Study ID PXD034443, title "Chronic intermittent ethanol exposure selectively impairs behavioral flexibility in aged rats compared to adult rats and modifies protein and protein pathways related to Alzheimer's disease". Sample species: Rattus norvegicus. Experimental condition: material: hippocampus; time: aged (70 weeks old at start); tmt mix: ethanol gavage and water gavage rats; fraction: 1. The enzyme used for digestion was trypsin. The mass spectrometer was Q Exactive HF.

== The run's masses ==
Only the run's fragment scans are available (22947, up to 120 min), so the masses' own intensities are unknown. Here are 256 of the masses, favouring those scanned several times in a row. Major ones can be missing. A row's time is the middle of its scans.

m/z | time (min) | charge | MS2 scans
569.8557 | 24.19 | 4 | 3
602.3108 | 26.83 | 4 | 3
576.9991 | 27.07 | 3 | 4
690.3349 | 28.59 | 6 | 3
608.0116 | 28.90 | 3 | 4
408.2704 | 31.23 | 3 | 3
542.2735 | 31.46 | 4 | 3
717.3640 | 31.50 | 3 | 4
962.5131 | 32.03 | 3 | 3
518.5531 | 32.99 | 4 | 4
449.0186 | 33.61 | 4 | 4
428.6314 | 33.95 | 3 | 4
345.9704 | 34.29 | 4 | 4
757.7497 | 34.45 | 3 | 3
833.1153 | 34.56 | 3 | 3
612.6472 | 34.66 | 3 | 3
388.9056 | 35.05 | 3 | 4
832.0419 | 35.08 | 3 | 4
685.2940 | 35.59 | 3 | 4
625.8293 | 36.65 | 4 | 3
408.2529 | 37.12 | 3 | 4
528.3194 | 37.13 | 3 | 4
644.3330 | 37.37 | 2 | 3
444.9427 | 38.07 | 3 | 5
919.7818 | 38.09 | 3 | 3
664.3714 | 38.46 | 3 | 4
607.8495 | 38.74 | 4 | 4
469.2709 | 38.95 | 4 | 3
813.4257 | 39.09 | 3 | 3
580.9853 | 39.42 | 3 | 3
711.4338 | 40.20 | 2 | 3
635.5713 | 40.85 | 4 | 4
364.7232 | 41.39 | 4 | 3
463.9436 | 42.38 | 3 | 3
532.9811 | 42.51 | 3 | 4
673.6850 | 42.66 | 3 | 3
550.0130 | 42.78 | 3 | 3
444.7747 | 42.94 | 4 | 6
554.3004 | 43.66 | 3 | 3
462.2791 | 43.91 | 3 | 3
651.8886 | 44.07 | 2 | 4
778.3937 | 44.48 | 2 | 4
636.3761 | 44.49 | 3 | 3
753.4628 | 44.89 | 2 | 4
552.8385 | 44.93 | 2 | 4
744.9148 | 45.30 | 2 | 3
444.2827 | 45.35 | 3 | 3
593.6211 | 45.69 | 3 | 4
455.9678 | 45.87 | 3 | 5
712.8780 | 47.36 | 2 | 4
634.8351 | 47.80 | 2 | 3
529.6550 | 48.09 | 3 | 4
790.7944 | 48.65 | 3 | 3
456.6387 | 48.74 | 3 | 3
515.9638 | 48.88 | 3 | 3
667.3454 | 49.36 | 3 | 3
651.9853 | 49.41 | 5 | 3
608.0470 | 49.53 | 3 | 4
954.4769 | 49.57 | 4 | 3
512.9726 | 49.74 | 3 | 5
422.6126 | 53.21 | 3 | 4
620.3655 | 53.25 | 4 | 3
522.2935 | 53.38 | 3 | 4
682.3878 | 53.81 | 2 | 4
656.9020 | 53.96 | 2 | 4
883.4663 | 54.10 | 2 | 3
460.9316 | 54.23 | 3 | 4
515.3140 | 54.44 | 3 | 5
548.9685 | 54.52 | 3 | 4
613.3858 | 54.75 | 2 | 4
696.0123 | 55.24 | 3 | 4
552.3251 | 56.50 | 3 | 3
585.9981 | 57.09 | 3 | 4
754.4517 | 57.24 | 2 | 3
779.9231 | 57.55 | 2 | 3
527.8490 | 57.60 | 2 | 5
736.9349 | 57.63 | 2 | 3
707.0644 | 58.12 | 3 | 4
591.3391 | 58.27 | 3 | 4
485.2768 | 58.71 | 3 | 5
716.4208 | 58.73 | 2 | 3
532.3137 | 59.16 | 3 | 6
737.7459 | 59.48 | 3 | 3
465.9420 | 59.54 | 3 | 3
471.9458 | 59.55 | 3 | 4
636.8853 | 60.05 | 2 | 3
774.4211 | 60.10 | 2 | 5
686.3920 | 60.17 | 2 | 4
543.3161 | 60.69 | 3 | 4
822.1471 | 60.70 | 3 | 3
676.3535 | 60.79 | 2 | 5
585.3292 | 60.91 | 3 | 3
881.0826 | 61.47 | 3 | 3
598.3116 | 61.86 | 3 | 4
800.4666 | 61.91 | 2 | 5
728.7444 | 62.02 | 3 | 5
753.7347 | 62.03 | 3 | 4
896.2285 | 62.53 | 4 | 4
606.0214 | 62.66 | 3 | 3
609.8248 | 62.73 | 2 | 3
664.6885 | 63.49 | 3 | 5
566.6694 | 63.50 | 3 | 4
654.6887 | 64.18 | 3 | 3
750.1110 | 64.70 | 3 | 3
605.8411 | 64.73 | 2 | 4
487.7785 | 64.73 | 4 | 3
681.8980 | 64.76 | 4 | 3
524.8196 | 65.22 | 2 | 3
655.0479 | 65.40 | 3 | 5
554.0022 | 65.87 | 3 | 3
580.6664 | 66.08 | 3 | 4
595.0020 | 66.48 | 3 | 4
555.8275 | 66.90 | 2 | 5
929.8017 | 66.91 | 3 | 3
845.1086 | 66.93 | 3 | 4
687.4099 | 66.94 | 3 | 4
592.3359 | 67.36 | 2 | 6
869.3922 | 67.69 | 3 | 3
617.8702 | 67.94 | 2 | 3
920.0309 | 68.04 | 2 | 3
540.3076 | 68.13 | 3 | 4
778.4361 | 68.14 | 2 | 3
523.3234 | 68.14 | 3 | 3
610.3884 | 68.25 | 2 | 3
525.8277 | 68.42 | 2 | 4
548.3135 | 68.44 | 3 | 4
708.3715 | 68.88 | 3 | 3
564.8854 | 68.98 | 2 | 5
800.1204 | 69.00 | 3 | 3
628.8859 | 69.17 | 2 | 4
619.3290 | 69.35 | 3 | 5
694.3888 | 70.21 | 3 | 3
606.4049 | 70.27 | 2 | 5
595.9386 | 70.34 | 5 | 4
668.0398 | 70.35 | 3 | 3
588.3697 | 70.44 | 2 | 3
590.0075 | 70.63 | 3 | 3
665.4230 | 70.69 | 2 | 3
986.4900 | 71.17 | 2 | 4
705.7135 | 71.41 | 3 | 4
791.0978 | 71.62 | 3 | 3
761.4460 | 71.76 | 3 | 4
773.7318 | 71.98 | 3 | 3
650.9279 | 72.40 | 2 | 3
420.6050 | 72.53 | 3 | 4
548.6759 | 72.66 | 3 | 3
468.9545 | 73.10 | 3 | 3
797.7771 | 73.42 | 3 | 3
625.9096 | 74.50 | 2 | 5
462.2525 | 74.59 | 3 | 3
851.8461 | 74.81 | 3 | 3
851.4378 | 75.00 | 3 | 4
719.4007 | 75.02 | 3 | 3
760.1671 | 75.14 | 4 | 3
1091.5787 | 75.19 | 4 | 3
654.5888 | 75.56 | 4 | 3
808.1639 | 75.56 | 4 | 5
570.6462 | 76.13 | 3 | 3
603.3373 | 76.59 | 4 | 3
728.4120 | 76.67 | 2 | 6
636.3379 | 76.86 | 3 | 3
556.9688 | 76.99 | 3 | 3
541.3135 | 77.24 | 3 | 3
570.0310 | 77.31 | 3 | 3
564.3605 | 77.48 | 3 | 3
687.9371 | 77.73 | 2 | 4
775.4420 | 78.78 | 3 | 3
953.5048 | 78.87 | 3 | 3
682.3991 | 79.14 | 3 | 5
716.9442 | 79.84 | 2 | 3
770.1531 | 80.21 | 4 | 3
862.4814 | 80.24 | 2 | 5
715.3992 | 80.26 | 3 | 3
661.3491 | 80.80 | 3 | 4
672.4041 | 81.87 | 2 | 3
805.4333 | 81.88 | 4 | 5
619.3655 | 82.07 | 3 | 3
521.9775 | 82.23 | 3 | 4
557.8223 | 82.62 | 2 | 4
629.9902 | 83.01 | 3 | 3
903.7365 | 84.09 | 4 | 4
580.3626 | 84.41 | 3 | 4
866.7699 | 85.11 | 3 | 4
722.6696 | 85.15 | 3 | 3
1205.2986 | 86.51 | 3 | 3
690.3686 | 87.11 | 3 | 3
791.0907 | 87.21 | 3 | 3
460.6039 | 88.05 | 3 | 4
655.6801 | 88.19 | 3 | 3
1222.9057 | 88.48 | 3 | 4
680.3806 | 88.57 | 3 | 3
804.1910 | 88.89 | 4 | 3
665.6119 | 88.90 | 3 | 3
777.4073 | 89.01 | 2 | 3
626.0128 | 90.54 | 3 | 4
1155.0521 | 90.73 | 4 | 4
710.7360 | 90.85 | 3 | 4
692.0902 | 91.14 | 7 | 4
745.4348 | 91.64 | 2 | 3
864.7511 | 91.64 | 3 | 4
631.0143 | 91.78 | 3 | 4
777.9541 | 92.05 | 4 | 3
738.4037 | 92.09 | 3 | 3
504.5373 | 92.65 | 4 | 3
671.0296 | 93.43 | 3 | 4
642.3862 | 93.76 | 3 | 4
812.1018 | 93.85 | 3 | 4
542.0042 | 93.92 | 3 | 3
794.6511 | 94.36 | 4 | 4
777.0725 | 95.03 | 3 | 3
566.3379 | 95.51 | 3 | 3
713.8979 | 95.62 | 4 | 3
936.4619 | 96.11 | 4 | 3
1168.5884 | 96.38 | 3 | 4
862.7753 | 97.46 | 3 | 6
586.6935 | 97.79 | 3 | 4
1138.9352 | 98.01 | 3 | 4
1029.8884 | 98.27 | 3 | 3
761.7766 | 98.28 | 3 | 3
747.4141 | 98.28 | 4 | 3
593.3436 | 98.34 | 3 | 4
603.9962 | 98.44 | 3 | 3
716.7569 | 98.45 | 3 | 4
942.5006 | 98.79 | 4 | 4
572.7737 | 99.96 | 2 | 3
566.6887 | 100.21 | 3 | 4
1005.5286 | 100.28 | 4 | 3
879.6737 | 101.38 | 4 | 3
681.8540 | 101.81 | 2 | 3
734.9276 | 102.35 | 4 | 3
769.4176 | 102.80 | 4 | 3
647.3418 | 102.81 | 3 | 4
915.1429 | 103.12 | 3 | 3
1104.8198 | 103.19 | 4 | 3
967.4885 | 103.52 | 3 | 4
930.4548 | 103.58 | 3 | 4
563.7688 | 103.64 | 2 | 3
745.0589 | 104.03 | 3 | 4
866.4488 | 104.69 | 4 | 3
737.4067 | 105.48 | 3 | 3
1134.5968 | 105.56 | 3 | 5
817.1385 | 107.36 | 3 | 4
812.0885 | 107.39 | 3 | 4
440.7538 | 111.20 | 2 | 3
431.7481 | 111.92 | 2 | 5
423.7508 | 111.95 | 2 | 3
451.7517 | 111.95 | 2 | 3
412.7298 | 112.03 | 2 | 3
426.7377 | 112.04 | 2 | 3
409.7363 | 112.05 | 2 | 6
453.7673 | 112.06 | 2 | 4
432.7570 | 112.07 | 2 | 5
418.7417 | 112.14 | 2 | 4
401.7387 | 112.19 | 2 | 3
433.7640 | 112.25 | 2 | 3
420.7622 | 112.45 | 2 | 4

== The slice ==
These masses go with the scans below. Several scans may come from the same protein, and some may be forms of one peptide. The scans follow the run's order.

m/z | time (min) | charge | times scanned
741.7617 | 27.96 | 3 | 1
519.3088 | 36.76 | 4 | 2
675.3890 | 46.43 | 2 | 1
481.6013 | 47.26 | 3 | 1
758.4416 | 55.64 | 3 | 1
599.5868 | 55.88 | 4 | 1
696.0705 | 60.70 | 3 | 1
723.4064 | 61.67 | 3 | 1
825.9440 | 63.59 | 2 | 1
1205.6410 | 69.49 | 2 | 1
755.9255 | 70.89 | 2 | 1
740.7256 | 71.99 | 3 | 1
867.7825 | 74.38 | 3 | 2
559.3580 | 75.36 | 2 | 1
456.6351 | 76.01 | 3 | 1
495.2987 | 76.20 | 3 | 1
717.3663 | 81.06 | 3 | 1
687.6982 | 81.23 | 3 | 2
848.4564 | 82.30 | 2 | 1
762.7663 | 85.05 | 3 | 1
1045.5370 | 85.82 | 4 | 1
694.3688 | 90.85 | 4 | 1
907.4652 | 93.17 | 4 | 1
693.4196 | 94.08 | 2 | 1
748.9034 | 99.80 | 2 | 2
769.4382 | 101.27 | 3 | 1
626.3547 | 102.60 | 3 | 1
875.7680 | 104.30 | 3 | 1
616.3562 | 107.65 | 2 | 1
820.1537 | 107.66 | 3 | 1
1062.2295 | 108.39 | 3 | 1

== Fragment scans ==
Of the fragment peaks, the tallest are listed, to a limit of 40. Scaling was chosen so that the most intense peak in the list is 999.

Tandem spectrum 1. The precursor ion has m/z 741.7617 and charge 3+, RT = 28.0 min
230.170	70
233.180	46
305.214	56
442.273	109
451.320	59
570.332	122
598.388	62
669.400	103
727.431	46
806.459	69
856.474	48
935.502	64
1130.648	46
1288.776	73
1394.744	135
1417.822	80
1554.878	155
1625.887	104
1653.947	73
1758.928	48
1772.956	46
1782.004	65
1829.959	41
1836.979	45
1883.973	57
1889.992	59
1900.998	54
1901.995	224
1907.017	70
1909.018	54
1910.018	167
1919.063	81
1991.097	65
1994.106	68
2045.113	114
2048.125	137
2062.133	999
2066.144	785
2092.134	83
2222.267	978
Putative peptide: (+304.21)-HQVHEK(+304.21)EEFK(+304.21) [confident]
From: Neurofibromin (Nf1, P97526)
Fragment ions: 305.214 -> cleaved tag, 442.273 -> b1, 451.320 -> y1, 570.332 -> b2, 598.388 -> y2, 669.400 -> b3, 727.431 -> y3, 806.459 -> b4, 856.474 -> y4, 935.502 -> b5, 1288.776 -> y5, 1417.822 -> y6, 1554.878 -> y7, 1625.887 -> b8, 1653.947 -> y8, 1772.956 -> b9, 1782.004 -> y9

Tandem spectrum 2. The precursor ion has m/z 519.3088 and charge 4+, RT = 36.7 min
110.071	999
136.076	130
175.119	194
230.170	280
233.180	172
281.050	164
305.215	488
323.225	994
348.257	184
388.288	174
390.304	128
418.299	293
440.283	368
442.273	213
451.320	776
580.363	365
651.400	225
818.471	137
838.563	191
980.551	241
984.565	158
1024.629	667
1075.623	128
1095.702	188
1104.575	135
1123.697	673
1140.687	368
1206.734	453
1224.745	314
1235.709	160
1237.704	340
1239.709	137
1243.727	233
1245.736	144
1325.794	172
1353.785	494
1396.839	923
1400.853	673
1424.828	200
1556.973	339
Putative peptide: none found

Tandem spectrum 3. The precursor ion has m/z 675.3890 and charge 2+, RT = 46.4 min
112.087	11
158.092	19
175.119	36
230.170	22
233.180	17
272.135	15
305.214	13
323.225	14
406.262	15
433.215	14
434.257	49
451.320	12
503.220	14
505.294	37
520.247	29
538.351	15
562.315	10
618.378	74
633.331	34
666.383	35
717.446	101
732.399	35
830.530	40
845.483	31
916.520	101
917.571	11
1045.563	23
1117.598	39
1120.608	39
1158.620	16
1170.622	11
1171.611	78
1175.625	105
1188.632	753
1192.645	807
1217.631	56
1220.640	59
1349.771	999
Putative peptide: (+304.21)-EALVISGSGGR [confident]
From: NCK interacting protein with SH3 domain (Nckipsd, D3ZWX4)
Fragment ions: 112.087 -> immonium R-NH3, 158.092 -> y1-NH3, 175.119 -> y1, 272.135 -> y3-NH3, 305.214 -> cleaved tag, 406.262 -> a1, 433.215 -> y5, 434.257 -> b1, 503.220 -> y6-NH3, 505.294 -> b2, 520.247 -> y6, 618.378 -> b3, 633.331 -> y7, 666.383 -> prec-H2O++, 717.446 -> b4, 732.399 -> y8, 830.530 -> b5, 845.483 -> y9, 916.520 -> y10, 1349.771 -> prec

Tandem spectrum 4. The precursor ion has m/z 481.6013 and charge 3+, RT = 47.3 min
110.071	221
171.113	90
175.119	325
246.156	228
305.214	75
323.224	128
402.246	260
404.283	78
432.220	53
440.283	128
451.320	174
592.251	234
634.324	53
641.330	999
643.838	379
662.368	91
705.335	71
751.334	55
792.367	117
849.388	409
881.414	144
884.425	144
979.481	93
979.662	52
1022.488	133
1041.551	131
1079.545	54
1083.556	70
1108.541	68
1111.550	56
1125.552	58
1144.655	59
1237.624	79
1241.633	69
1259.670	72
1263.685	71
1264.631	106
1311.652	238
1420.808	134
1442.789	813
Putative peptide: (+304.21)-VGTLTQDVQR + a sodium ion in place of a proton (+21.982 Da) (site open) [unlikely]
From: Gamma-aminobutyric acid type B receptor subunit 2 (Gabbr2, O88871), if the peptide is right
Fragment ions: 175.119 -> y1, 305.214 -> cleaved tag, 402.246 -> y3, 404.283 -> b1, 432.220 -> y7-H2O++, 751.334 -> y6-NH3, 1022.488 -> y9-NH3, 1041.551 -> b7, 1442.789 -> prec

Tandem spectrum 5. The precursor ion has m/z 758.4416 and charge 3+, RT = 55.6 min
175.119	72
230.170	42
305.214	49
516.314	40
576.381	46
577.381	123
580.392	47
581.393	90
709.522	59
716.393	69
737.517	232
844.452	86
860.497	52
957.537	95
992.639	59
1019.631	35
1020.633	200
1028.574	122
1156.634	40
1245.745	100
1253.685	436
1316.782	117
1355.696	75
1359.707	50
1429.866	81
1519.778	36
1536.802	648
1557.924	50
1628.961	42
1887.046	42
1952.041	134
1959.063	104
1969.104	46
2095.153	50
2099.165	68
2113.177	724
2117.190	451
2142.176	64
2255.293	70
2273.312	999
Putative peptide: (+304.21)-K(+304.21)PGEPQALQAEEVLR [confident]
From: Receptor-type tyrosine-protein phosphatase R (Ptprr, O08617)
Fragment ions: 175.119 -> y1, 305.214 -> cleaved tag, 516.314 -> y4, 709.522 -> a1, 716.393 -> y6, 737.517 -> b1, 844.452 -> y7, 957.537 -> y8, 992.639 -> a4, 1020.633 -> b4, 1028.574 -> y9, 1156.634 -> y10, 1245.745 -> b6, 1253.685 -> y11, 1316.782 -> b7, 1429.866 -> b8, 1519.778 -> y14-NH3, 1536.802 -> y14, 1557.924 -> b9, 1628.961 -> b10, 1887.046 -> b12, 1969.104 -> b13-NH3, 2273.312 -> prec

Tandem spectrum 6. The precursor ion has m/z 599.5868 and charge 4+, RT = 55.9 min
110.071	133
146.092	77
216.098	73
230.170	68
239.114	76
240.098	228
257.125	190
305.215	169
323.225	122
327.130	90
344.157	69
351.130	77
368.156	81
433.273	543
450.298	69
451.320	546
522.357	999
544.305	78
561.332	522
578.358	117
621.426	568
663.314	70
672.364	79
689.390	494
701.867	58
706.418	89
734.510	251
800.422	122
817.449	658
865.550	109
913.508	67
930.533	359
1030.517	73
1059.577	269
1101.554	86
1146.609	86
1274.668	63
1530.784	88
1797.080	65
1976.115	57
Putative peptide: (+304.21)-QQQQIESQQQMLVAK(+304.21) [confident]
From: Protein phosphatase 1, regulatory subunit 13B (Ppp1r13b, A0ABK0LM46)
Fragment ions: 216.098 -> int SQ, 257.125 -> int QQ, 305.215 -> cleaved tag, 344.157 -> int SQQ, 433.273 -> b1, 451.320 -> y1, 522.357 -> y2, 544.305 -> b2-NH3, 561.332 -> b2, 621.426 -> y3, 672.364 -> b3-NH3, 689.390 -> b3, 734.510 -> y4, 800.422 -> b4-NH3, 817.449 -> b4, 865.550 -> y5, 913.508 -> b5-NH3, 930.533 -> b5, 1059.577 -> b6, 1146.609 -> b7, 1274.668 -> b8, 1530.784 -> b10

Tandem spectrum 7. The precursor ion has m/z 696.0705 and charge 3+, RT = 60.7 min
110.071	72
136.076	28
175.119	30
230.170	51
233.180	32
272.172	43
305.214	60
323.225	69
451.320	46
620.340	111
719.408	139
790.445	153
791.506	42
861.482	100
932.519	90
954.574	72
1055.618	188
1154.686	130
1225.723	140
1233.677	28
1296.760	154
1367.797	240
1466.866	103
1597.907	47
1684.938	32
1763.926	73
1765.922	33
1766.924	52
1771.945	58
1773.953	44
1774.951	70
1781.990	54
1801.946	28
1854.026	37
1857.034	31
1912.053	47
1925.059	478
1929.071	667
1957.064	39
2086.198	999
Putative peptide: (+304.21)-PSMVAAAVTYSK(+304.21)PR [confident]
From: ATP synthase F(0) complex subunit g, mitochondrial (Atp5mg, Q6PDU7)
Fragment ions: 136.076 -> immonium Y, 175.119 -> y1, 272.172 -> y2, 305.214 -> cleaved tag, 620.340 -> b3, 719.408 -> b4, 790.445 -> b5, 791.506 -> y4, 861.482 -> b6, 932.519 -> b7, 954.574 -> y5, 1055.618 -> y6, 1154.686 -> y7, 1225.723 -> y8, 1296.760 -> y9, 1367.797 -> y10, 1466.866 -> y11, 1597.907 -> y12, 1684.938 -> y13, 2086.198 -> prec

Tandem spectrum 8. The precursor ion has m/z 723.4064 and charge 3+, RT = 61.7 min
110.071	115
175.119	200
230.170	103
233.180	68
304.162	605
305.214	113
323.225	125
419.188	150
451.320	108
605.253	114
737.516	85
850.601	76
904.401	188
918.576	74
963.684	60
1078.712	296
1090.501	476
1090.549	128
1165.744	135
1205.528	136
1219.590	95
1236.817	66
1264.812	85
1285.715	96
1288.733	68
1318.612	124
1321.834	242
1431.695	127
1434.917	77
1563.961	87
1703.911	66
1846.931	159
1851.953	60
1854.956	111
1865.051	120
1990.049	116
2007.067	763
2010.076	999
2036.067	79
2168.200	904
Putative peptide: (+304.21)-K(+304.21)ILDSVGIEADDER [confident]
From: Large ribosomal subunit protein P2 (Rplp2, P02401)
Fragment ions: 175.119 -> y1, 304.162 -> y2, 305.214 -> cleaved tag, 419.188 -> y3, 605.253 -> y5, 737.516 -> b1, 850.601 -> b2, 904.401 -> y8, 963.684 -> b3, 1078.712 -> b4, 1090.501 -> y10, 1165.744 -> b5, 1205.528 -> y11, 1236.817 -> a6, 1264.812 -> b6, 1318.612 -> y12, 1321.834 -> b7, 1431.695 -> y13, 1434.917 -> b8, 1563.961 -> b9, 1865.051 -> b12, 2168.200 -> prec

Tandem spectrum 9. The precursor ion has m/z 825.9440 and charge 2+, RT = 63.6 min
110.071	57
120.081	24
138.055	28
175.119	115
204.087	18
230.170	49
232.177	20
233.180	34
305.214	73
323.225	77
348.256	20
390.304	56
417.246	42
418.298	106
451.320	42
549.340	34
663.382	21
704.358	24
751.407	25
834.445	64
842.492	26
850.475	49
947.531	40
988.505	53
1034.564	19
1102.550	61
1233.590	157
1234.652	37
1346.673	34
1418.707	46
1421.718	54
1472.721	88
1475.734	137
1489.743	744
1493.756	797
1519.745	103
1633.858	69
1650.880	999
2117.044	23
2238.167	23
Putative peptide: (+304.21)-IMNGNLSAEIER [confident]
From: Protein phosphatase 1, regulatory subunit 13B (Ppp1r13b, A0ABK0LM46)
Fragment ions: 175.119 -> y1, 305.214 -> cleaved tag, 390.304 -> a1, 417.246 -> y3, 418.298 -> b1, 549.340 -> b2, 663.382 -> b3, 704.358 -> y6, 834.445 -> b5, 947.531 -> b6, 988.505 -> y9, 1034.564 -> b7, 1102.550 -> y10, 1233.590 -> y11, 1234.652 -> b9, 1650.880 -> prec

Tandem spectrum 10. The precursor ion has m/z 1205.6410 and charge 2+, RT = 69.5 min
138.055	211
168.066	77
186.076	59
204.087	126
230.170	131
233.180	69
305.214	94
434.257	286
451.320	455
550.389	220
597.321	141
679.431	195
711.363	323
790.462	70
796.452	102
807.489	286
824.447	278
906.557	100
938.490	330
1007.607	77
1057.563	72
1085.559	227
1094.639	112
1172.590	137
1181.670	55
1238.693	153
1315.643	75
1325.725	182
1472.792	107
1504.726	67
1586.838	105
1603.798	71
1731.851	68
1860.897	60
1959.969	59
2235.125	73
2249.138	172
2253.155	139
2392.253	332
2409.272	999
Putative peptide: (+304.21)-EYNLNFSGSSTVQEVK(+304.21) [confident]
From: FAS-associated factor 1 (Faf1, Q924K2)
Fragment ions: 305.214 -> cleaved tag, 434.257 -> b1, 451.320 -> y1, 550.389 -> y2, 597.321 -> b2, 679.431 -> y3, 711.363 -> b3, 790.462 -> y4-NH3, 796.452 -> a4, 807.489 -> y4, 824.447 -> b4, 906.557 -> y5, 938.490 -> b5, 1007.607 -> y6, 1057.563 -> a6, 1085.559 -> b6, 1094.639 -> y7, 1172.590 -> b7, 1181.670 -> y8, 1238.693 -> y9, 1325.725 -> y10, 1472.792 -> y11, 1504.726 -> b11, 1586.838 -> y12, 1603.798 -> b12, 1731.851 -> b13, 1860.897 -> b14, 1959.969 -> b15

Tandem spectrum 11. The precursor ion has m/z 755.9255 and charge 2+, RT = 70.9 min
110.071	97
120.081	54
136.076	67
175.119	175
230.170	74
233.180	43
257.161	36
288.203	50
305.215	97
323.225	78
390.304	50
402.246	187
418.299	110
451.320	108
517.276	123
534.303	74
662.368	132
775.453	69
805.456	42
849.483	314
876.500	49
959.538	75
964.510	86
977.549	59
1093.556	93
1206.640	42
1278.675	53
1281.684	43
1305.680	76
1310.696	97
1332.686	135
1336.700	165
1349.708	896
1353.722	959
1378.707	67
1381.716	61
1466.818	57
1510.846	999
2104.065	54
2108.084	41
Putative peptide: (+304.21)-LEDLTTPYVR [confident]
From: Serine protease inhibitor A3N (Serpina3n, P09006)
Fragment ions: 136.076 -> immonium Y, 175.119 -> y1, 257.161 -> y2-NH3, 305.215 -> cleaved tag, 390.304 -> a1, 418.299 -> b1, 517.276 -> y4-NH3, 534.303 -> y4, 662.368 -> b3, 775.453 -> b4, 849.483 -> y7, 876.500 -> b5, 959.538 -> b6-H2O, 964.510 -> y8, 977.549 -> b6, 1093.556 -> y9, 1510.846 -> prec

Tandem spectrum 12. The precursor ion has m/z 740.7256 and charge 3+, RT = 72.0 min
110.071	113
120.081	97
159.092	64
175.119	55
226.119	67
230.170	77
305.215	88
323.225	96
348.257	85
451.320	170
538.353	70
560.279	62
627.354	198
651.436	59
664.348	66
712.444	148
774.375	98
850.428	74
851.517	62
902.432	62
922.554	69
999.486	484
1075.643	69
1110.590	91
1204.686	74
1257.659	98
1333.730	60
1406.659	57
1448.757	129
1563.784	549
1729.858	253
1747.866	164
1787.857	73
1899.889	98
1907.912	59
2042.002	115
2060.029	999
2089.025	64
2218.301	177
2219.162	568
Putative peptide: (+304.21)-ETEWLFGMEEGRK(+304.21) [probable]
From: eEF1A lysine and N-terminal methyltransferase (Mettl13, A0A8I5ZV13)
Fragment ions: 120.081 -> immonium F, 159.092 -> immonium W, 305.215 -> cleaved tag, 451.320 -> y1, 664.348 -> b3, 850.428 -> b4, 1110.590 -> b6, 1257.659 -> y8

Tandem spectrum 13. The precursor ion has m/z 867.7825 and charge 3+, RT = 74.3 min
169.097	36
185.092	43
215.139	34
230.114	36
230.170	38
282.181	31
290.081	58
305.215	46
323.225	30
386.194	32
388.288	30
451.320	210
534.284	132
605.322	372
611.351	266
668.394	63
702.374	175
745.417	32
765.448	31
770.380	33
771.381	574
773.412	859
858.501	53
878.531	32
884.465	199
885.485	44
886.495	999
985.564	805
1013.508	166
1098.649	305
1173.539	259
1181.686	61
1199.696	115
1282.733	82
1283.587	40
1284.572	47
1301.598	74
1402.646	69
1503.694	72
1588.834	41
Putative peptide: (+304.21)-NDAPALVITTQC(+57.02)EIC(+57.02)C(+57.02)K(+304.21) [confident]
From: Vacuolar protein sorting 13 homolog A (Vps13a, A0A8I5ZVN0)
Fragment ions: 169.097 -> int AP, 215.139 -> int IT, 230.114 -> int TQ, 282.181 -> int PAL, 290.081 -> int C(+57.02)E, 305.215 -> cleaved tag, 386.194 -> y3++, 451.320 -> y1, 534.284 -> b2, 605.322 -> b3, 611.351 -> y2, 702.374 -> b4, 745.417 -> a5, 771.381 -> y3, 773.412 -> b5, 858.501 -> a6, 884.465 -> y4, 886.495 -> b6, 985.564 -> b7, 1013.508 -> y5, 1098.649 -> b8, 1173.539 -> y6, 1181.686 -> b9-H2O, 1199.696 -> b9, 1282.733 -> b10-H2O, 1283.587 -> y7-H2O, 1284.572 -> y7-NH3, 1301.598 -> y7, 1402.646 -> y8, 1503.694 -> y9, 1588.834 -> b12

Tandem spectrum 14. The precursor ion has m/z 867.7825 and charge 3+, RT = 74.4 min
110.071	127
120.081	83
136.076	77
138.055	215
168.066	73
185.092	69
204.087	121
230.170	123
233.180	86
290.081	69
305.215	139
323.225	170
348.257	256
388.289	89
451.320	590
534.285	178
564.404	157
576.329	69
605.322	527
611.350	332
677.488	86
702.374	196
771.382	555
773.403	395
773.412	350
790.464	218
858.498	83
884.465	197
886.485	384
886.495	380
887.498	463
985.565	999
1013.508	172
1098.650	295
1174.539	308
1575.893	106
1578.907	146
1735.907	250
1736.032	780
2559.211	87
The same precursor as scan 13 and at about the same time. Recurring here: scan 13's b6, b7, b8, y1, y2, y3, y4 and y5.
Putative peptide: (+304.21)-NDAPALVITTQC(+57.02)EIC(+57.02)C(+57.02)K(+304.21) [confident]
From: Vacuolar protein sorting 13 homolog A (Vps13a, A0A8I5ZVN0)
Fragment ions: 290.081 -> int C(+57.02)E, 305.215 -> cleaved tag, 451.320 -> y1, 534.285 -> b2, 605.322 -> b3, 611.350 -> y2, 702.374 -> b4, 771.382 -> y3, 773.412 -> b5, 858.498 -> a6, 884.465 -> y4, 886.495 -> b6, 985.565 -> b7, 1013.508 -> y5, 1098.650 -> b8

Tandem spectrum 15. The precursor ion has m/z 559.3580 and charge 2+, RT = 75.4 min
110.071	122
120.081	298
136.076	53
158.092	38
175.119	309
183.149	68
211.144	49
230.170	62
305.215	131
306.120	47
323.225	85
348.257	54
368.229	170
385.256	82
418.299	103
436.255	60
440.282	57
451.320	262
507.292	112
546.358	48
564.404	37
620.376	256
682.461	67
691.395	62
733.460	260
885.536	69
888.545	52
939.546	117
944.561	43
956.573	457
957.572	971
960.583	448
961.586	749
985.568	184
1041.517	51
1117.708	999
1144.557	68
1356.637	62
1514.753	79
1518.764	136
Putative peptide: (+304.21)-MALLPIR [confident]
From: Actin-related protein 2/3 complex subunit 3 (Arpc3_predicted, A6J198)
Fragment ions: 158.092 -> y1-NH3, 175.119 -> y1, 305.215 -> cleaved tag, 368.229 -> y3-NH3, 385.256 -> y3, 436.255 -> b1, 507.292 -> b2, 620.376 -> b3, 682.461 -> y6, 733.460 -> b4, 1117.708 -> prec

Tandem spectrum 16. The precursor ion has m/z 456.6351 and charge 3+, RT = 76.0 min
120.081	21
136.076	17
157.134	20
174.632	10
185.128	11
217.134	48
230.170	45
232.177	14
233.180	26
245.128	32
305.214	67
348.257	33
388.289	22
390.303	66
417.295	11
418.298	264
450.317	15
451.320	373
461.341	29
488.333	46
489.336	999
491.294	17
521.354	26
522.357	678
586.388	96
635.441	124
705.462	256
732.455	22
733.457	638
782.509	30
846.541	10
Putative peptide: (+304.21)-LAPFIAK(+304.21) [possible]; else (+304.21)-IAPFLAK(+304.21) [possible]
Mass alone cannot separate the I and L versions.
From: Serine protease inhibitor A3N (Serpina3n, P09006)
Fragment ions under the best match: 120.081 -> immonium F, 157.134 -> int IA-CO, 185.128 -> int IA, 217.134 -> int PF-CO, 245.128 -> int PF, 305.214 -> cleaved tag, 390.303 -> a1, 418.298 -> b1, 451.320 -> y1, 461.341 -> a2, 489.336 -> b2, 522.357 -> y2, 586.388 -> b3, 635.441 -> y3, 705.462 -> a4, 733.457 -> b4, 782.509 -> y4, 846.541 -> b5

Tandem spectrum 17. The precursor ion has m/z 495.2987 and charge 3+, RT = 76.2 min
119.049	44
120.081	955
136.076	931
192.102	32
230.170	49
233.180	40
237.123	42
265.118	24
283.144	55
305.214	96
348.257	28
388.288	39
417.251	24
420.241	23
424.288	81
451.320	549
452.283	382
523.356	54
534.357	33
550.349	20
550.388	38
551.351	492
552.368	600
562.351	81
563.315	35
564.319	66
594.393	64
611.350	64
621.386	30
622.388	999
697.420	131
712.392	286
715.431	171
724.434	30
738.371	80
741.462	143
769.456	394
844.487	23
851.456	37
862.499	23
Putative peptide: (+304.21)-FVAFYTK(+304.21) [confident]
From: Apoptosis-inducing factor 3 (Aifm3, A0A8I6A793)
Fragment ions: 120.081 -> immonium F, 136.076 -> immonium Y, 237.123 -> int YT-CO, 265.118 -> int YT, 305.214 -> cleaved tag, 424.288 -> a1, 451.320 -> y1, 452.283 -> b1, 523.356 -> a2, 534.357 -> y2-H2O, 551.351 -> b2, 552.368 -> y2, 594.393 -> a3, 622.388 -> b3, 697.420 -> y3-H2O, 715.431 -> y3, 741.462 -> a4, 769.456 -> b4, 844.487 -> y4-H2O, 862.499 -> y4

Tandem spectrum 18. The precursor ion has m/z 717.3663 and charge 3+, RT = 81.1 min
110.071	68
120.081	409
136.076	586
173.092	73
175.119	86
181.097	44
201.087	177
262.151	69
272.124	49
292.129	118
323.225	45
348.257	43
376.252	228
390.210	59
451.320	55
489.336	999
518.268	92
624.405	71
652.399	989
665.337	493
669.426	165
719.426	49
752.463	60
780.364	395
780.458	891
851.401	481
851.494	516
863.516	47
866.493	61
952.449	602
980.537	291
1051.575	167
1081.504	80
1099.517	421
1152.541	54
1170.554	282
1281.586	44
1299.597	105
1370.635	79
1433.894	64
Putative peptide: (+304.21)-ALYQAEAFTADFQQSR [confident]
From: Serine protease inhibitor A3N (Serpina3n, P09006)
Fragment ions: 120.081 -> immonium F, 136.076 -> immonium Y, 173.092 -> int TA, 175.119 -> y1, 201.087 -> int AE, 262.151 -> y2, 272.124 -> int AEA, 292.129 -> int YQ, 348.257 -> a1, 376.252 -> b1, 390.210 -> y3, 489.336 -> b2, 518.268 -> y4, 624.405 -> a3, 652.399 -> b3, 665.337 -> y5, 752.463 -> a4, 780.364 -> y6, 780.458 -> b4, 851.401 -> y7, 851.494 -> b5, 952.449 -> y8, 980.537 -> b6, 1051.575 -> b7, 1081.504 -> y9-H2O, 1099.517 -> y9, 1152.541 -> y10-H2O, 1170.554 -> y10, 1281.586 -> y11-H2O, 1299.597 -> y11, 1370.635 -> y12

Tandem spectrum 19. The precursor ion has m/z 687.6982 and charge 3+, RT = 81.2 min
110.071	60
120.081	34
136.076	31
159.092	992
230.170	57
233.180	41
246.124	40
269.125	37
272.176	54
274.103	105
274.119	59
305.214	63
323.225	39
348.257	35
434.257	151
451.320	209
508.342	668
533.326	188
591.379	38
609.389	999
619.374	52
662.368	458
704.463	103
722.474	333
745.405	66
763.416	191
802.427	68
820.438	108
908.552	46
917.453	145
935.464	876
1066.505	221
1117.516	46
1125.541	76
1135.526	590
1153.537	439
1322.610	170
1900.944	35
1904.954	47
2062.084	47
Putative peptide: (+304.21)-EVETGDMSWLTGK(+304.21) [confident]
From: Apoptosis-inducing factor 3 (Aifm3, A0A8I6A793)
Fragment ions: 159.092 -> immonium W, 246.124 -> int SW-CO, 274.103 -> int TGD, 274.119 -> int SW, 305.214 -> cleaved tag, 434.257 -> b1, 451.320 -> y1, 508.342 -> y2, 533.326 -> b2, 591.379 -> y3-H2O, 609.389 -> y3, 662.368 -> b3, 704.463 -> y4-H2O, 722.474 -> y4, 745.405 -> b4-H2O, 763.416 -> b4, 802.427 -> b5-H2O, 820.438 -> b5, 908.552 -> y5, 917.453 -> b6-H2O, 935.464 -> b6, 1066.505 -> b7, 1125.541 -> a8, 1135.526 -> b8-H2O, 1153.537 -> b8

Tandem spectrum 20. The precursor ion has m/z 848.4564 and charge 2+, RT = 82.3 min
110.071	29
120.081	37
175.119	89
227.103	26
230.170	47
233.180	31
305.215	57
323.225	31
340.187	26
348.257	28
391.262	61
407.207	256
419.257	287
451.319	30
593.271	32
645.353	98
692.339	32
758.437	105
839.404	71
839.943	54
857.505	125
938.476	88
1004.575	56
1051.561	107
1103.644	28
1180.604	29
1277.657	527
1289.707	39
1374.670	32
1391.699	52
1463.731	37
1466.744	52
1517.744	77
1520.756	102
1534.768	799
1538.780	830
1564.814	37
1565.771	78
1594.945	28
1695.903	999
Putative peptide: (+304.21)-NPEIVFVADMTR [confident]
From: Vacuolar protein sorting 13 homolog A (Vps13a, A0A8I5ZVN0)
Fragment ions: 120.081 -> immonium F, 175.119 -> y1, 305.215 -> cleaved tag, 340.187 -> int PEI, 391.262 -> a1, 407.207 -> y3, 419.257 -> b1, 593.271 -> y5, 645.353 -> b3, 692.339 -> y6, 758.437 -> b4, 839.404 -> y7, 839.943 -> prec-NH3++, 857.505 -> b5, 938.476 -> y8, 1004.575 -> b6, 1051.561 -> y9, 1103.644 -> b7, 1180.604 -> y10, 1277.657 -> y11, 1289.707 -> b9, 1695.903 -> prec

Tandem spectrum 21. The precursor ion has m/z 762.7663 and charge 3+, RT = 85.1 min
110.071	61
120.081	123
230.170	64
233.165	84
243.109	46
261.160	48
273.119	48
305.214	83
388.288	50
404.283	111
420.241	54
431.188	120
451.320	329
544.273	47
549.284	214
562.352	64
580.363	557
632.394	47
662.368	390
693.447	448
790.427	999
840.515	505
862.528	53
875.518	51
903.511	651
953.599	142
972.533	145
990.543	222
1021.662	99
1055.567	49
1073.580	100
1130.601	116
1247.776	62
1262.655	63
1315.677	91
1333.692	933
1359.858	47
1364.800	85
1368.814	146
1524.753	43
Putative peptide: (+304.21)-DEIQISTGNALFIEK(+304.21) [confident]
From: Serine protease inhibitor A3N (Serpina3n, P09006)
Fragment ions: 120.081 -> immonium F, 233.165 -> int LF-CO, 243.109 -> int GNA, 261.160 -> int LF, 273.119 -> int TGN, 305.214 -> cleaved tag, 420.241 -> b1, 451.320 -> y1, 549.284 -> b2, 562.352 -> y2-H2O, 580.363 -> y2, 662.368 -> b3, 693.447 -> y3, 790.427 -> b4, 840.515 -> y4, 875.518 -> a5, 903.511 -> b5, 953.599 -> y5, 972.533 -> b6-H2O, 990.543 -> b6, 1073.580 -> b7-H2O, 1130.601 -> b8-H2O, 1262.655 -> b9, 1315.677 -> b10-H2O, 1333.692 -> b10

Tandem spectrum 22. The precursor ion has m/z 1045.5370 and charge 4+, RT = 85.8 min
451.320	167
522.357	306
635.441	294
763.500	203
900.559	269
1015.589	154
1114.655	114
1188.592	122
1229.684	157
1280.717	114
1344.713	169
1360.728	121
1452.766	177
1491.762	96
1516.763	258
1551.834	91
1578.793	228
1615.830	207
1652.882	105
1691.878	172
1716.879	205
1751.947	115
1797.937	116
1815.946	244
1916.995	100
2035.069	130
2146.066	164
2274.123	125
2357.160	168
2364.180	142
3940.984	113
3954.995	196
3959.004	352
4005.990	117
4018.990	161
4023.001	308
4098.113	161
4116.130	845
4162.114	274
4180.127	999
Putative peptide: (+304.21)-MM(+15.99)VDK(+304.21)DGDVTVTNDGATILSMMDVDHQIAK(+304.21) [probable]; else (+304.21)-M(+15.99)MVDK(+304.21)DGDVTVTNDGATILSMMDVDHQIAK(+304.21) [unlikely]
The doubt is over which residue is modified.
From: T-complex protein 1 subunit epsilon (Cct5, Q68FQ0)
Fragment ions under the best match: 451.320 -> y1, 522.357 -> y2, 635.441 -> y3, 763.500 -> y4, 900.559 -> y5, 1015.589 -> y6, 1114.655 -> y7, 1229.684 -> b5, 1280.717 -> b6-CH4SO, 1344.713 -> b6, 1360.728 -> y9, 1452.766 -> b8-CH4SO, 1491.762 -> y10, 1516.763 -> b8, 1551.834 -> b9-CH4SO, 1578.793 -> y11, 1615.830 -> b9, 1652.882 -> b10-CH4SO, 1691.878 -> y12, 1716.879 -> b10, 1751.947 -> b11-CH4SO, 1797.937 -> b11-H2O, 1815.946 -> b11, 1916.995 -> b12, 2146.066 -> b14, 2274.123 -> b16, 2357.160 -> b17-H2O, 2364.180 -> y19

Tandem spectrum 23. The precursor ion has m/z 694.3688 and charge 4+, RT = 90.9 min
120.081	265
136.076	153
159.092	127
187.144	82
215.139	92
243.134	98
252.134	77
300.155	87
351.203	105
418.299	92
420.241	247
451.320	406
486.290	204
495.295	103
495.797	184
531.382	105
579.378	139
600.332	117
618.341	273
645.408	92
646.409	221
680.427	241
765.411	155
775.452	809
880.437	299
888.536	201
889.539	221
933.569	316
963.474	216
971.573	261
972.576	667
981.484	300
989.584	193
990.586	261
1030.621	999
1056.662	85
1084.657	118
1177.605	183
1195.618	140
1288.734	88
Putative peptide: (+304.21)-DPTFDTITYEWAPPGVTQK(+304.21) [confident]
From: LIM and cysteine-rich domains protein 1 (Lmcd1, Q6AYF2)
Fragment ions: 120.081 -> immonium F, 136.076 -> immonium Y, 159.092 -> immonium W, 187.144 -> int TI-CO, 215.139 -> int TI, 252.134 -> int PPG, 351.203 -> int PPGV, 420.241 -> b1, 451.320 -> y1, 579.378 -> y2, 600.332 -> b3-H2O, 618.341 -> b3, 680.427 -> y3, 765.411 -> b4, 880.437 -> b5, 933.569 -> y6, 963.474 -> b6-H2O, 981.484 -> b6, 1030.621 -> y7, 1177.605 -> b8-H2O, 1195.618 -> b8

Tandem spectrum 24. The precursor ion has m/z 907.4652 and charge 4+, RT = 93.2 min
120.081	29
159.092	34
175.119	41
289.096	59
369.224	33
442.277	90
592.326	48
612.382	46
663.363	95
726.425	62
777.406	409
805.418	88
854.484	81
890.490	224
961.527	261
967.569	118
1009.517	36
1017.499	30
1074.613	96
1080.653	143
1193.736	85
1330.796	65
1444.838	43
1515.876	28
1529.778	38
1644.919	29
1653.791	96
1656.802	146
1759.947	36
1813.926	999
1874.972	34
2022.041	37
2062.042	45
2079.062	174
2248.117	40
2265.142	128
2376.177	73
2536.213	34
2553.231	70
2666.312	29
Putative peptide: (+304.21)-ETGANLAIC(+57.02)QWGFDDEANHLLLQNGLPAVR [confident]
From: T-complex protein 1 subunit epsilon (Cct5, Q68FQ0)
Fragment ions: 120.081 -> immonium F, 159.092 -> immonium W, 175.119 -> y1, 289.096 -> int C(+57.02)Q, 442.277 -> y4, 592.326 -> b3, 612.382 -> y6, 663.363 -> b4, 726.425 -> y7, 777.406 -> b5, 854.484 -> y8, 890.490 -> b6, 961.527 -> b7, 967.569 -> y9, 1074.613 -> b8, 1080.653 -> y10, 1193.736 -> y11, 1330.796 -> y12, 1444.838 -> y13, 1515.876 -> y14, 1644.919 -> y15, 1759.947 -> y16, 1813.926 -> prec++, 1874.972 -> y17, 2022.041 -> y18, 2062.042 -> y19-NH3, 2079.062 -> y19, 2248.117 -> y20-NH3, 2265.142 -> y20, 2376.177 -> y21-NH3, 2536.213 -> y22-NH3, 2553.231 -> y22, 2666.312 -> y23

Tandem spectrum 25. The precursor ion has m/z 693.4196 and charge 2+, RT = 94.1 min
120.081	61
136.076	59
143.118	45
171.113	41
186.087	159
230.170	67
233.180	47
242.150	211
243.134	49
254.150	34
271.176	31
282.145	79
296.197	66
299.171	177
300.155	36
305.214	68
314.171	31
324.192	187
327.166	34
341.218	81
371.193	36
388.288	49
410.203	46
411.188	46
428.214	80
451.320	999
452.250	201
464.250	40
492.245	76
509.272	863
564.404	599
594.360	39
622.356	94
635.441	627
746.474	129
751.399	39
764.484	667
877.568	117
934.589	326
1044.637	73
Putative peptide: (+304.21)-M(+15.99)GLEALK(+304.21) [confident]
From: T-complex protein 1 subunit epsilon (Cct5, Q68FQ0)
Fragment ions: 143.118 -> int GL-CO, 171.113 -> int GL, 243.134 -> int LE, 282.145 -> int GLE-H2O, 300.155 -> int GLE, 305.214 -> cleaved tag, 314.171 -> int LEA, 371.193 -> int GLEA, 451.320 -> y1, 452.250 -> b1, 509.272 -> b2, 564.404 -> y2, 594.360 -> a3, 622.356 -> b3, 635.441 -> y3, 746.474 -> y4-H2O, 751.399 -> b4, 764.484 -> y4, 877.568 -> y5, 934.589 -> y6

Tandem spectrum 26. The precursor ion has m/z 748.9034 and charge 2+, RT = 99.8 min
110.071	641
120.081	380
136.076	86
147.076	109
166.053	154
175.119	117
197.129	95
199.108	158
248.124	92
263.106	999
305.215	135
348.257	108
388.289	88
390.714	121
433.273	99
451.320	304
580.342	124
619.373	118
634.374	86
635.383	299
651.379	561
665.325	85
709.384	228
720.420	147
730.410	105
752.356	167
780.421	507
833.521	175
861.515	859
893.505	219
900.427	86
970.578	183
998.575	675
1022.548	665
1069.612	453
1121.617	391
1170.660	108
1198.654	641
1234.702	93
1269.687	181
Putative peptide: (+304.21)-AFADALEVIPM(+15.99) [confident]
From: T-complex protein 1 subunit epsilon (Cct5, Q68FQ0)
Fragment ions: 120.081 -> immonium F, 166.053 -> y1, 199.108 -> y2-CH4SO, 263.106 -> y2, 305.215 -> cleaved tag, 348.257 -> a1, 709.384 -> b4, 780.421 -> b5, 893.505 -> b6, 1022.548 -> b7, 1121.617 -> b8, 1234.702 -> b9

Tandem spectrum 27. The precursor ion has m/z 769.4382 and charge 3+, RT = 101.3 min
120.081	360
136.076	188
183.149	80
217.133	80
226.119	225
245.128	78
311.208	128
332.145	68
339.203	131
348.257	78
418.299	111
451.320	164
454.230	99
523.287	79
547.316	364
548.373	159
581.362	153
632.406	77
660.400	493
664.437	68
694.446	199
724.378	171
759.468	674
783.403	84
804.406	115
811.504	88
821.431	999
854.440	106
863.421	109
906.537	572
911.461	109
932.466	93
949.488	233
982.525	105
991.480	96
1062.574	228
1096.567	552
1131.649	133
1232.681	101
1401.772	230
Putative peptide: (+304.21)-NQIVFPAGILQPPFFSAR [confident]
From: Neprilysin (Mme, P07861)
Fragment ions: 120.081 -> immonium F, 217.133 -> int FP-CO, 226.119 -> int QP, 245.128 -> int FP, 339.203 -> int LQP, 547.316 -> b2, 632.406 -> a3, 660.400 -> b3, 724.378 -> y6, 759.468 -> b4, 804.406 -> y7-NH3, 821.431 -> y7, 906.537 -> b5, 932.466 -> y8-NH3, 949.488 -> y8, 1062.574 -> y9, 1131.649 -> b8, 1232.681 -> y11

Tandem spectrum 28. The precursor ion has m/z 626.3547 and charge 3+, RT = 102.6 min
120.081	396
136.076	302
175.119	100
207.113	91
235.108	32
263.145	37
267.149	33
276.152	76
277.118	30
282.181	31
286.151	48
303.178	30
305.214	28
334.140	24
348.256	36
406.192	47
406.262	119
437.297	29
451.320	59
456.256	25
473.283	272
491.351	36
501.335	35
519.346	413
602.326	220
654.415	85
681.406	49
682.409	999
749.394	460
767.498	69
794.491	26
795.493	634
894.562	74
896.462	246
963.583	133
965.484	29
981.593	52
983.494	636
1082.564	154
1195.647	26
Putative peptide: (+304.21)-TIYLVSFFEGLQR [confident]
From: Vacuolar protein sorting 13 homolog A (Vps13a, A0A8I5ZVN0)
Fragment ions: 120.081 -> immonium F, 136.076 -> immonium Y, 175.119 -> y1, 207.113 -> int SF-CO, 235.108 -> int SF, 277.118 -> int FE, 286.151 -> y2-NH3, 303.178 -> y2, 305.214 -> cleaved tag, 334.140 -> int FEG, 406.262 -> b1, 456.256 -> y4-NH3, 473.283 -> y4, 491.351 -> a2, 501.335 -> b2-H2O, 519.346 -> b2, 602.326 -> y5, 654.415 -> a3, 682.409 -> b3, 749.394 -> y6, 767.498 -> a4, 795.493 -> b4, 894.562 -> b5, 896.462 -> y7, 963.583 -> b6-H2O, 965.484 -> y8-H2O, 981.593 -> b6, 983.494 -> y8, 1082.564 -> y9, 1195.647 -> y10

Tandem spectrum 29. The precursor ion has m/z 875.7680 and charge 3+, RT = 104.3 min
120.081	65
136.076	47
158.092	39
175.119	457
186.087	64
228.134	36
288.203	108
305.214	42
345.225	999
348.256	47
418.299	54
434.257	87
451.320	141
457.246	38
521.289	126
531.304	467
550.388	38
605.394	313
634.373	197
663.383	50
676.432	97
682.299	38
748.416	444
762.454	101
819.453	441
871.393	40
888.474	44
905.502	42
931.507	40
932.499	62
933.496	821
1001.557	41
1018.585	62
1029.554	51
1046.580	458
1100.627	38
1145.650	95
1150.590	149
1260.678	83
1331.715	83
Putative peptide: (+304.21)-ESLNANIVDAINQAADC(+47.98)WGIR [probable]
From: Stomatin-like protein 2, mitochondrial (Stoml2, Q4FZT0)
Fragment ions: 158.092 -> y1-NH3, 175.119 -> y1, 186.087 -> int NA, 228.134 -> int LN, 288.203 -> y2, 305.214 -> cleaved tag, 345.225 -> y3, 434.257 -> b1, 521.289 -> b2, 531.304 -> y4, 634.373 -> b3, 682.299 -> y5, 748.416 -> b4, 819.453 -> b5, 905.502 -> a6, 933.496 -> b6, 1018.585 -> a7, 1029.554 -> b7-NH3, 1046.580 -> b7, 1145.650 -> b8, 1260.678 -> b9, 1331.715 -> b10

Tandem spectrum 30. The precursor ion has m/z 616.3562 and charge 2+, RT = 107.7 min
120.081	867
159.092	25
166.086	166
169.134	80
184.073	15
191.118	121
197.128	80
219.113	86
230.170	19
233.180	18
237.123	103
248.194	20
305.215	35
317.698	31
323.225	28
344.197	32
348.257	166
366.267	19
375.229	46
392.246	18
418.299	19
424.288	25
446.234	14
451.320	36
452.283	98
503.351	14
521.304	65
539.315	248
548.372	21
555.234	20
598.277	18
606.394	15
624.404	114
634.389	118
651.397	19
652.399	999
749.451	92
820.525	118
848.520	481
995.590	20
Putative peptide: (+304.21)-FSLPVFAF [confident]
From: eEF1A lysine and N-terminal methyltransferase (Mettl13, A0A8I5ZV13)
Fragment ions: 120.081 -> immonium F, 166.086 -> y1, 169.134 -> int PV-CO, 197.128 -> int PV, 219.113 -> y2-H2O, 237.123 -> y2, 305.215 -> cleaved tag, 344.197 -> int PVF, 424.288 -> a1, 452.283 -> b1, 521.304 -> b2-H2O, 539.315 -> b2, 624.404 -> a3, 634.389 -> b3-H2O, 652.399 -> b3, 749.451 -> b4, 820.525 -> a5, 848.520 -> b5, 995.590 -> b6

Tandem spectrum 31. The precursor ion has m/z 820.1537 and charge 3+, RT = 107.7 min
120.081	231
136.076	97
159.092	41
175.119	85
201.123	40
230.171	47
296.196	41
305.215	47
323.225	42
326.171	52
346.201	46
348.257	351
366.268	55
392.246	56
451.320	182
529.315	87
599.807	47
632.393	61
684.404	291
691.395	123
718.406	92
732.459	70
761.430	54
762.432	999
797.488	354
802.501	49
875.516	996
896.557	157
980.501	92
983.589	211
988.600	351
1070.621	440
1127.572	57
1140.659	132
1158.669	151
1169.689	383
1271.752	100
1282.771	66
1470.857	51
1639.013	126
Putative peptide: (+304.21)-SLDAAIISTLVSSVLPVELAR [confident]
From: NCK interacting protein with SH3 domain (Nckipsd, D3ZWX4)
Fragment ions: 175.119 -> y1, 201.123 -> int IS, 305.215 -> cleaved tag, 326.171 -> int PVE, 392.246 -> b1, 684.404 -> y6, 691.395 -> b4, 762.432 -> b5, 797.488 -> y7, 875.516 -> b6, 896.557 -> y8, 983.589 -> y9, 988.600 -> b7, 1070.621 -> y10, 1158.669 -> b9-H2O, 1169.689 -> y11, 1271.752 -> b10-H2O, 1282.771 -> y12, 1470.857 -> y14

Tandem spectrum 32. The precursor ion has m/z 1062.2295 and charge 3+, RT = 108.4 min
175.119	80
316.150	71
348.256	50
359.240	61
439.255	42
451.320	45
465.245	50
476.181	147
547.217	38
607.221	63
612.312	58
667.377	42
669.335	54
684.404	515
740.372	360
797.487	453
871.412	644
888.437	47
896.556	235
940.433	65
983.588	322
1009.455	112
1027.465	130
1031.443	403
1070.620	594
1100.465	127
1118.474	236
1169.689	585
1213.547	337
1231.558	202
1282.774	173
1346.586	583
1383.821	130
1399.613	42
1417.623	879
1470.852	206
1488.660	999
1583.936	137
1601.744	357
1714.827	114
Relative to scan 31, this peptide measures about 726.23 Da heavier. The peaks in common include that scan's y6, y7, y8, y9, y10, y11, y12 and y14. Shifted by that mass: that scan's b1 to 1118.474 (b7 here), b4 to 1417.623 (b10 here), b5 to 1488.660 (b11 here), b6 to 1601.744 (b12 here), b7 to 1714.827 (b13 here).
Putative peptide: (+304.21)-C(+57.02)FGAMC(+57.02)SLDAAIISTLVSSVLPVELAR [confident]
From: NCK interacting protein with SH3 domain (Nckipsd, D3ZWX4)
Fragment ions: 175.119 -> y1, 316.150 -> int SLD, 359.240 -> y3, 439.255 -> int LPVE, 465.245 -> b1, 476.181 -> int C(+57.02)SLD, 612.312 -> b2, 667.377 -> y6-NH3, 669.335 -> b3, 684.404 -> y6, 740.372 -> b4, 797.487 -> y7, 871.412 -> b5, 896.556 -> y8, 983.588 -> y9, 1031.443 -> b6, 1070.620 -> y10, 1100.465 -> b7-H2O, 1118.474 -> b7, 1169.689 -> y11, 1213.547 -> b8-H2O, 1231.558 -> b8, 1282.774 -> y12, 1346.586 -> b9, 1383.821 -> y13, 1399.613 -> b10-H2O, 1417.623 -> b10, 1470.852 -> y14, 1488.660 -> b11, 1583.936 -> y15, 1601.744 -> b12, 1714.827 -> b13

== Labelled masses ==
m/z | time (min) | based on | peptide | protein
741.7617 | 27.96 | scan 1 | (+304.21)-HQVHEK(+304.21)EEFK(+304.21) | Nf1
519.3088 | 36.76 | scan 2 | no label | -
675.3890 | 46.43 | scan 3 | (+304.21)-EALVISGSGGR | Nckipsd
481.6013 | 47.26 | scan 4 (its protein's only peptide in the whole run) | (+304.21)-VGTLTQDVQR plus a sodium ion in place of a proton (+21.982 Da), site not determined (only a guess) | Gabbr2, if the peptide is right (rests on one peptide)
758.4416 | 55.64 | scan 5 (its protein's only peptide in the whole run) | (+304.21)-K(+304.21)PGEPQALQAEEVLR | Ptprr (rests on one peptide)
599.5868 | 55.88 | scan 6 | (+304.21)-QQQQIESQQQMLVAK(+304.21) | Ppp1r13b
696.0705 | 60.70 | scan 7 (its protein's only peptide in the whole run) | (+304.21)-PSMVAAAVTYSK(+304.21)PR | Atp5mg (rests on one peptide)
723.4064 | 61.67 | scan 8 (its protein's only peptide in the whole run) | (+304.21)-K(+304.21)ILDSVGIEADDER | Rplp2 (rests on one peptide)
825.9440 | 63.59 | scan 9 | (+304.21)-IMNGNLSAEIER | Ppp1r13b
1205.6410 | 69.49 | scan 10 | (+304.21)-EYNLNFSGSSTVQEVK(+304.21) | Faf1
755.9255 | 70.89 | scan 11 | (+304.21)-LEDLTTPYVR | Serpina3n
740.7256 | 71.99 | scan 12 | (+304.21)-ETEWLFGMEEGRK(+304.21) | Mettl13
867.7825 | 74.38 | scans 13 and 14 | (+304.21)-NDAPALVITTQC(+57.02)EIC(+57.02)C(+57.02)K(+304.21) | Vps13a
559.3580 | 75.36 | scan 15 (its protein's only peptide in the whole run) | (+304.21)-MALLPIR | Actin-related protein 2/3 complex subunit 3 (A6J198) (rests on one peptide)
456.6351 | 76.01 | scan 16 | (+304.21)-LAPFIAK(+304.21) (I or L uncertain) | Serpina3n
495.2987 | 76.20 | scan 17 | (+304.21)-FVAFYTK(+304.21) | Aifm3
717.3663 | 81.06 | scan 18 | (+304.21)-ALYQAEAFTADFQQSR | Serpina3n
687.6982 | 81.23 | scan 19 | (+304.21)-EVETGDMSWLTGK(+304.21) | Aifm3
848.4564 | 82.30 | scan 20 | (+304.21)-NPEIVFVADMTR | Vps13a
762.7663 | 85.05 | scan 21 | (+304.21)-DEIQISTGNALFIEK(+304.21) | Serpina3n
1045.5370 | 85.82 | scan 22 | (+304.21)-MM(+15.99)VDK(+304.21)DGDVTVTNDGATILSMMDVDHQIAK(+304.21) (site uncertain) | Cct5
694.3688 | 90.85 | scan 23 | (+304.21)-DPTFDTITYEWAPPGVTQK(+304.21) | Lmcd1
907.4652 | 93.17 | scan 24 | (+304.21)-ETGANLAIC(+57.02)QWGFDDEANHLLLQNGLPAVR | Cct5
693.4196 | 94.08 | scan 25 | (+304.21)-M(+15.99)GLEALK(+304.21) | Cct5
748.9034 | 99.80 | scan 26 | (+304.21)-AFADALEVIPM(+15.99) | Cct5
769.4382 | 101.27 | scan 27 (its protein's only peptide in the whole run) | (+304.21)-NQIVFPAGILQPPFFSAR | Mme (rests on one peptide)
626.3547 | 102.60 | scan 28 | (+304.21)-TIYLVSFFEGLQR | Vps13a
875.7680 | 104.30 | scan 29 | (+304.21)-ESLNANIVDAINQAADC(+47.98)WGIR | Stoml2
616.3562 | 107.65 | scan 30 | (+304.21)-FSLPVFAF | Mettl13
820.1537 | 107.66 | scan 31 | (+304.21)-SLDAAIISTLVSSVLPVELAR | Nckipsd
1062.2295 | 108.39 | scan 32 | (+304.21)-C(+57.02)FGAMC(+57.02)SLDAAIISTLVSSVLPVELAR | Nckipsd

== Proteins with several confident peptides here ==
- Scans 3, 31 and 32: 3 peptides of NCK interacting protein with SH3 domain (Nckipsd, D3ZWX4). These scans cover residues 242-252 and 512-538 of its 771 residues.
- Scans 6 and 9: 2 peptides of Protein phosphatase 1, regulatory subunit 13B (Ppp1r13b, A0ABK0LM46). These scans cover residues 235-249 and 302-313 of its 1185 residues.
- Scans 11, 16, 18 and 21: 4 peptides of Serine protease inhibitor A3N (Serpina3n, P09006). These scans cover residues 129-143, 157-172, 244-253 and 407-413 of its 418 residues.
- Scans 12 and 30: 2 peptides of eEF1A lysine and N-terminal methyltransferase (Mettl13, A0A8I5ZV13). These scans cover residues 200-207 and 311-323 of its 705 residues.
- Scans 13, 14, 20 and 28: 3 peptides of Vacuolar protein sorting 13 homolog A (Vps13a, A0A8I5ZVN0). These scans cover residues 1553-1581 and 2900-2912 of its 3456 residues.
- Scans 17 and 19: 2 peptides of Apoptosis-inducing factor 3 (Aifm3, A0A8I6A793). These scans cover residues 544-550 and 583-595 of its 597 residues.
- Scans 22, 24, 25 and 26: 4 peptides of T-complex protein 1 subunit epsilon (Cct5, Q68FQ0). These scans cover residues 29-35, 60-89, 294-323 and 450-460 of its 541 residues.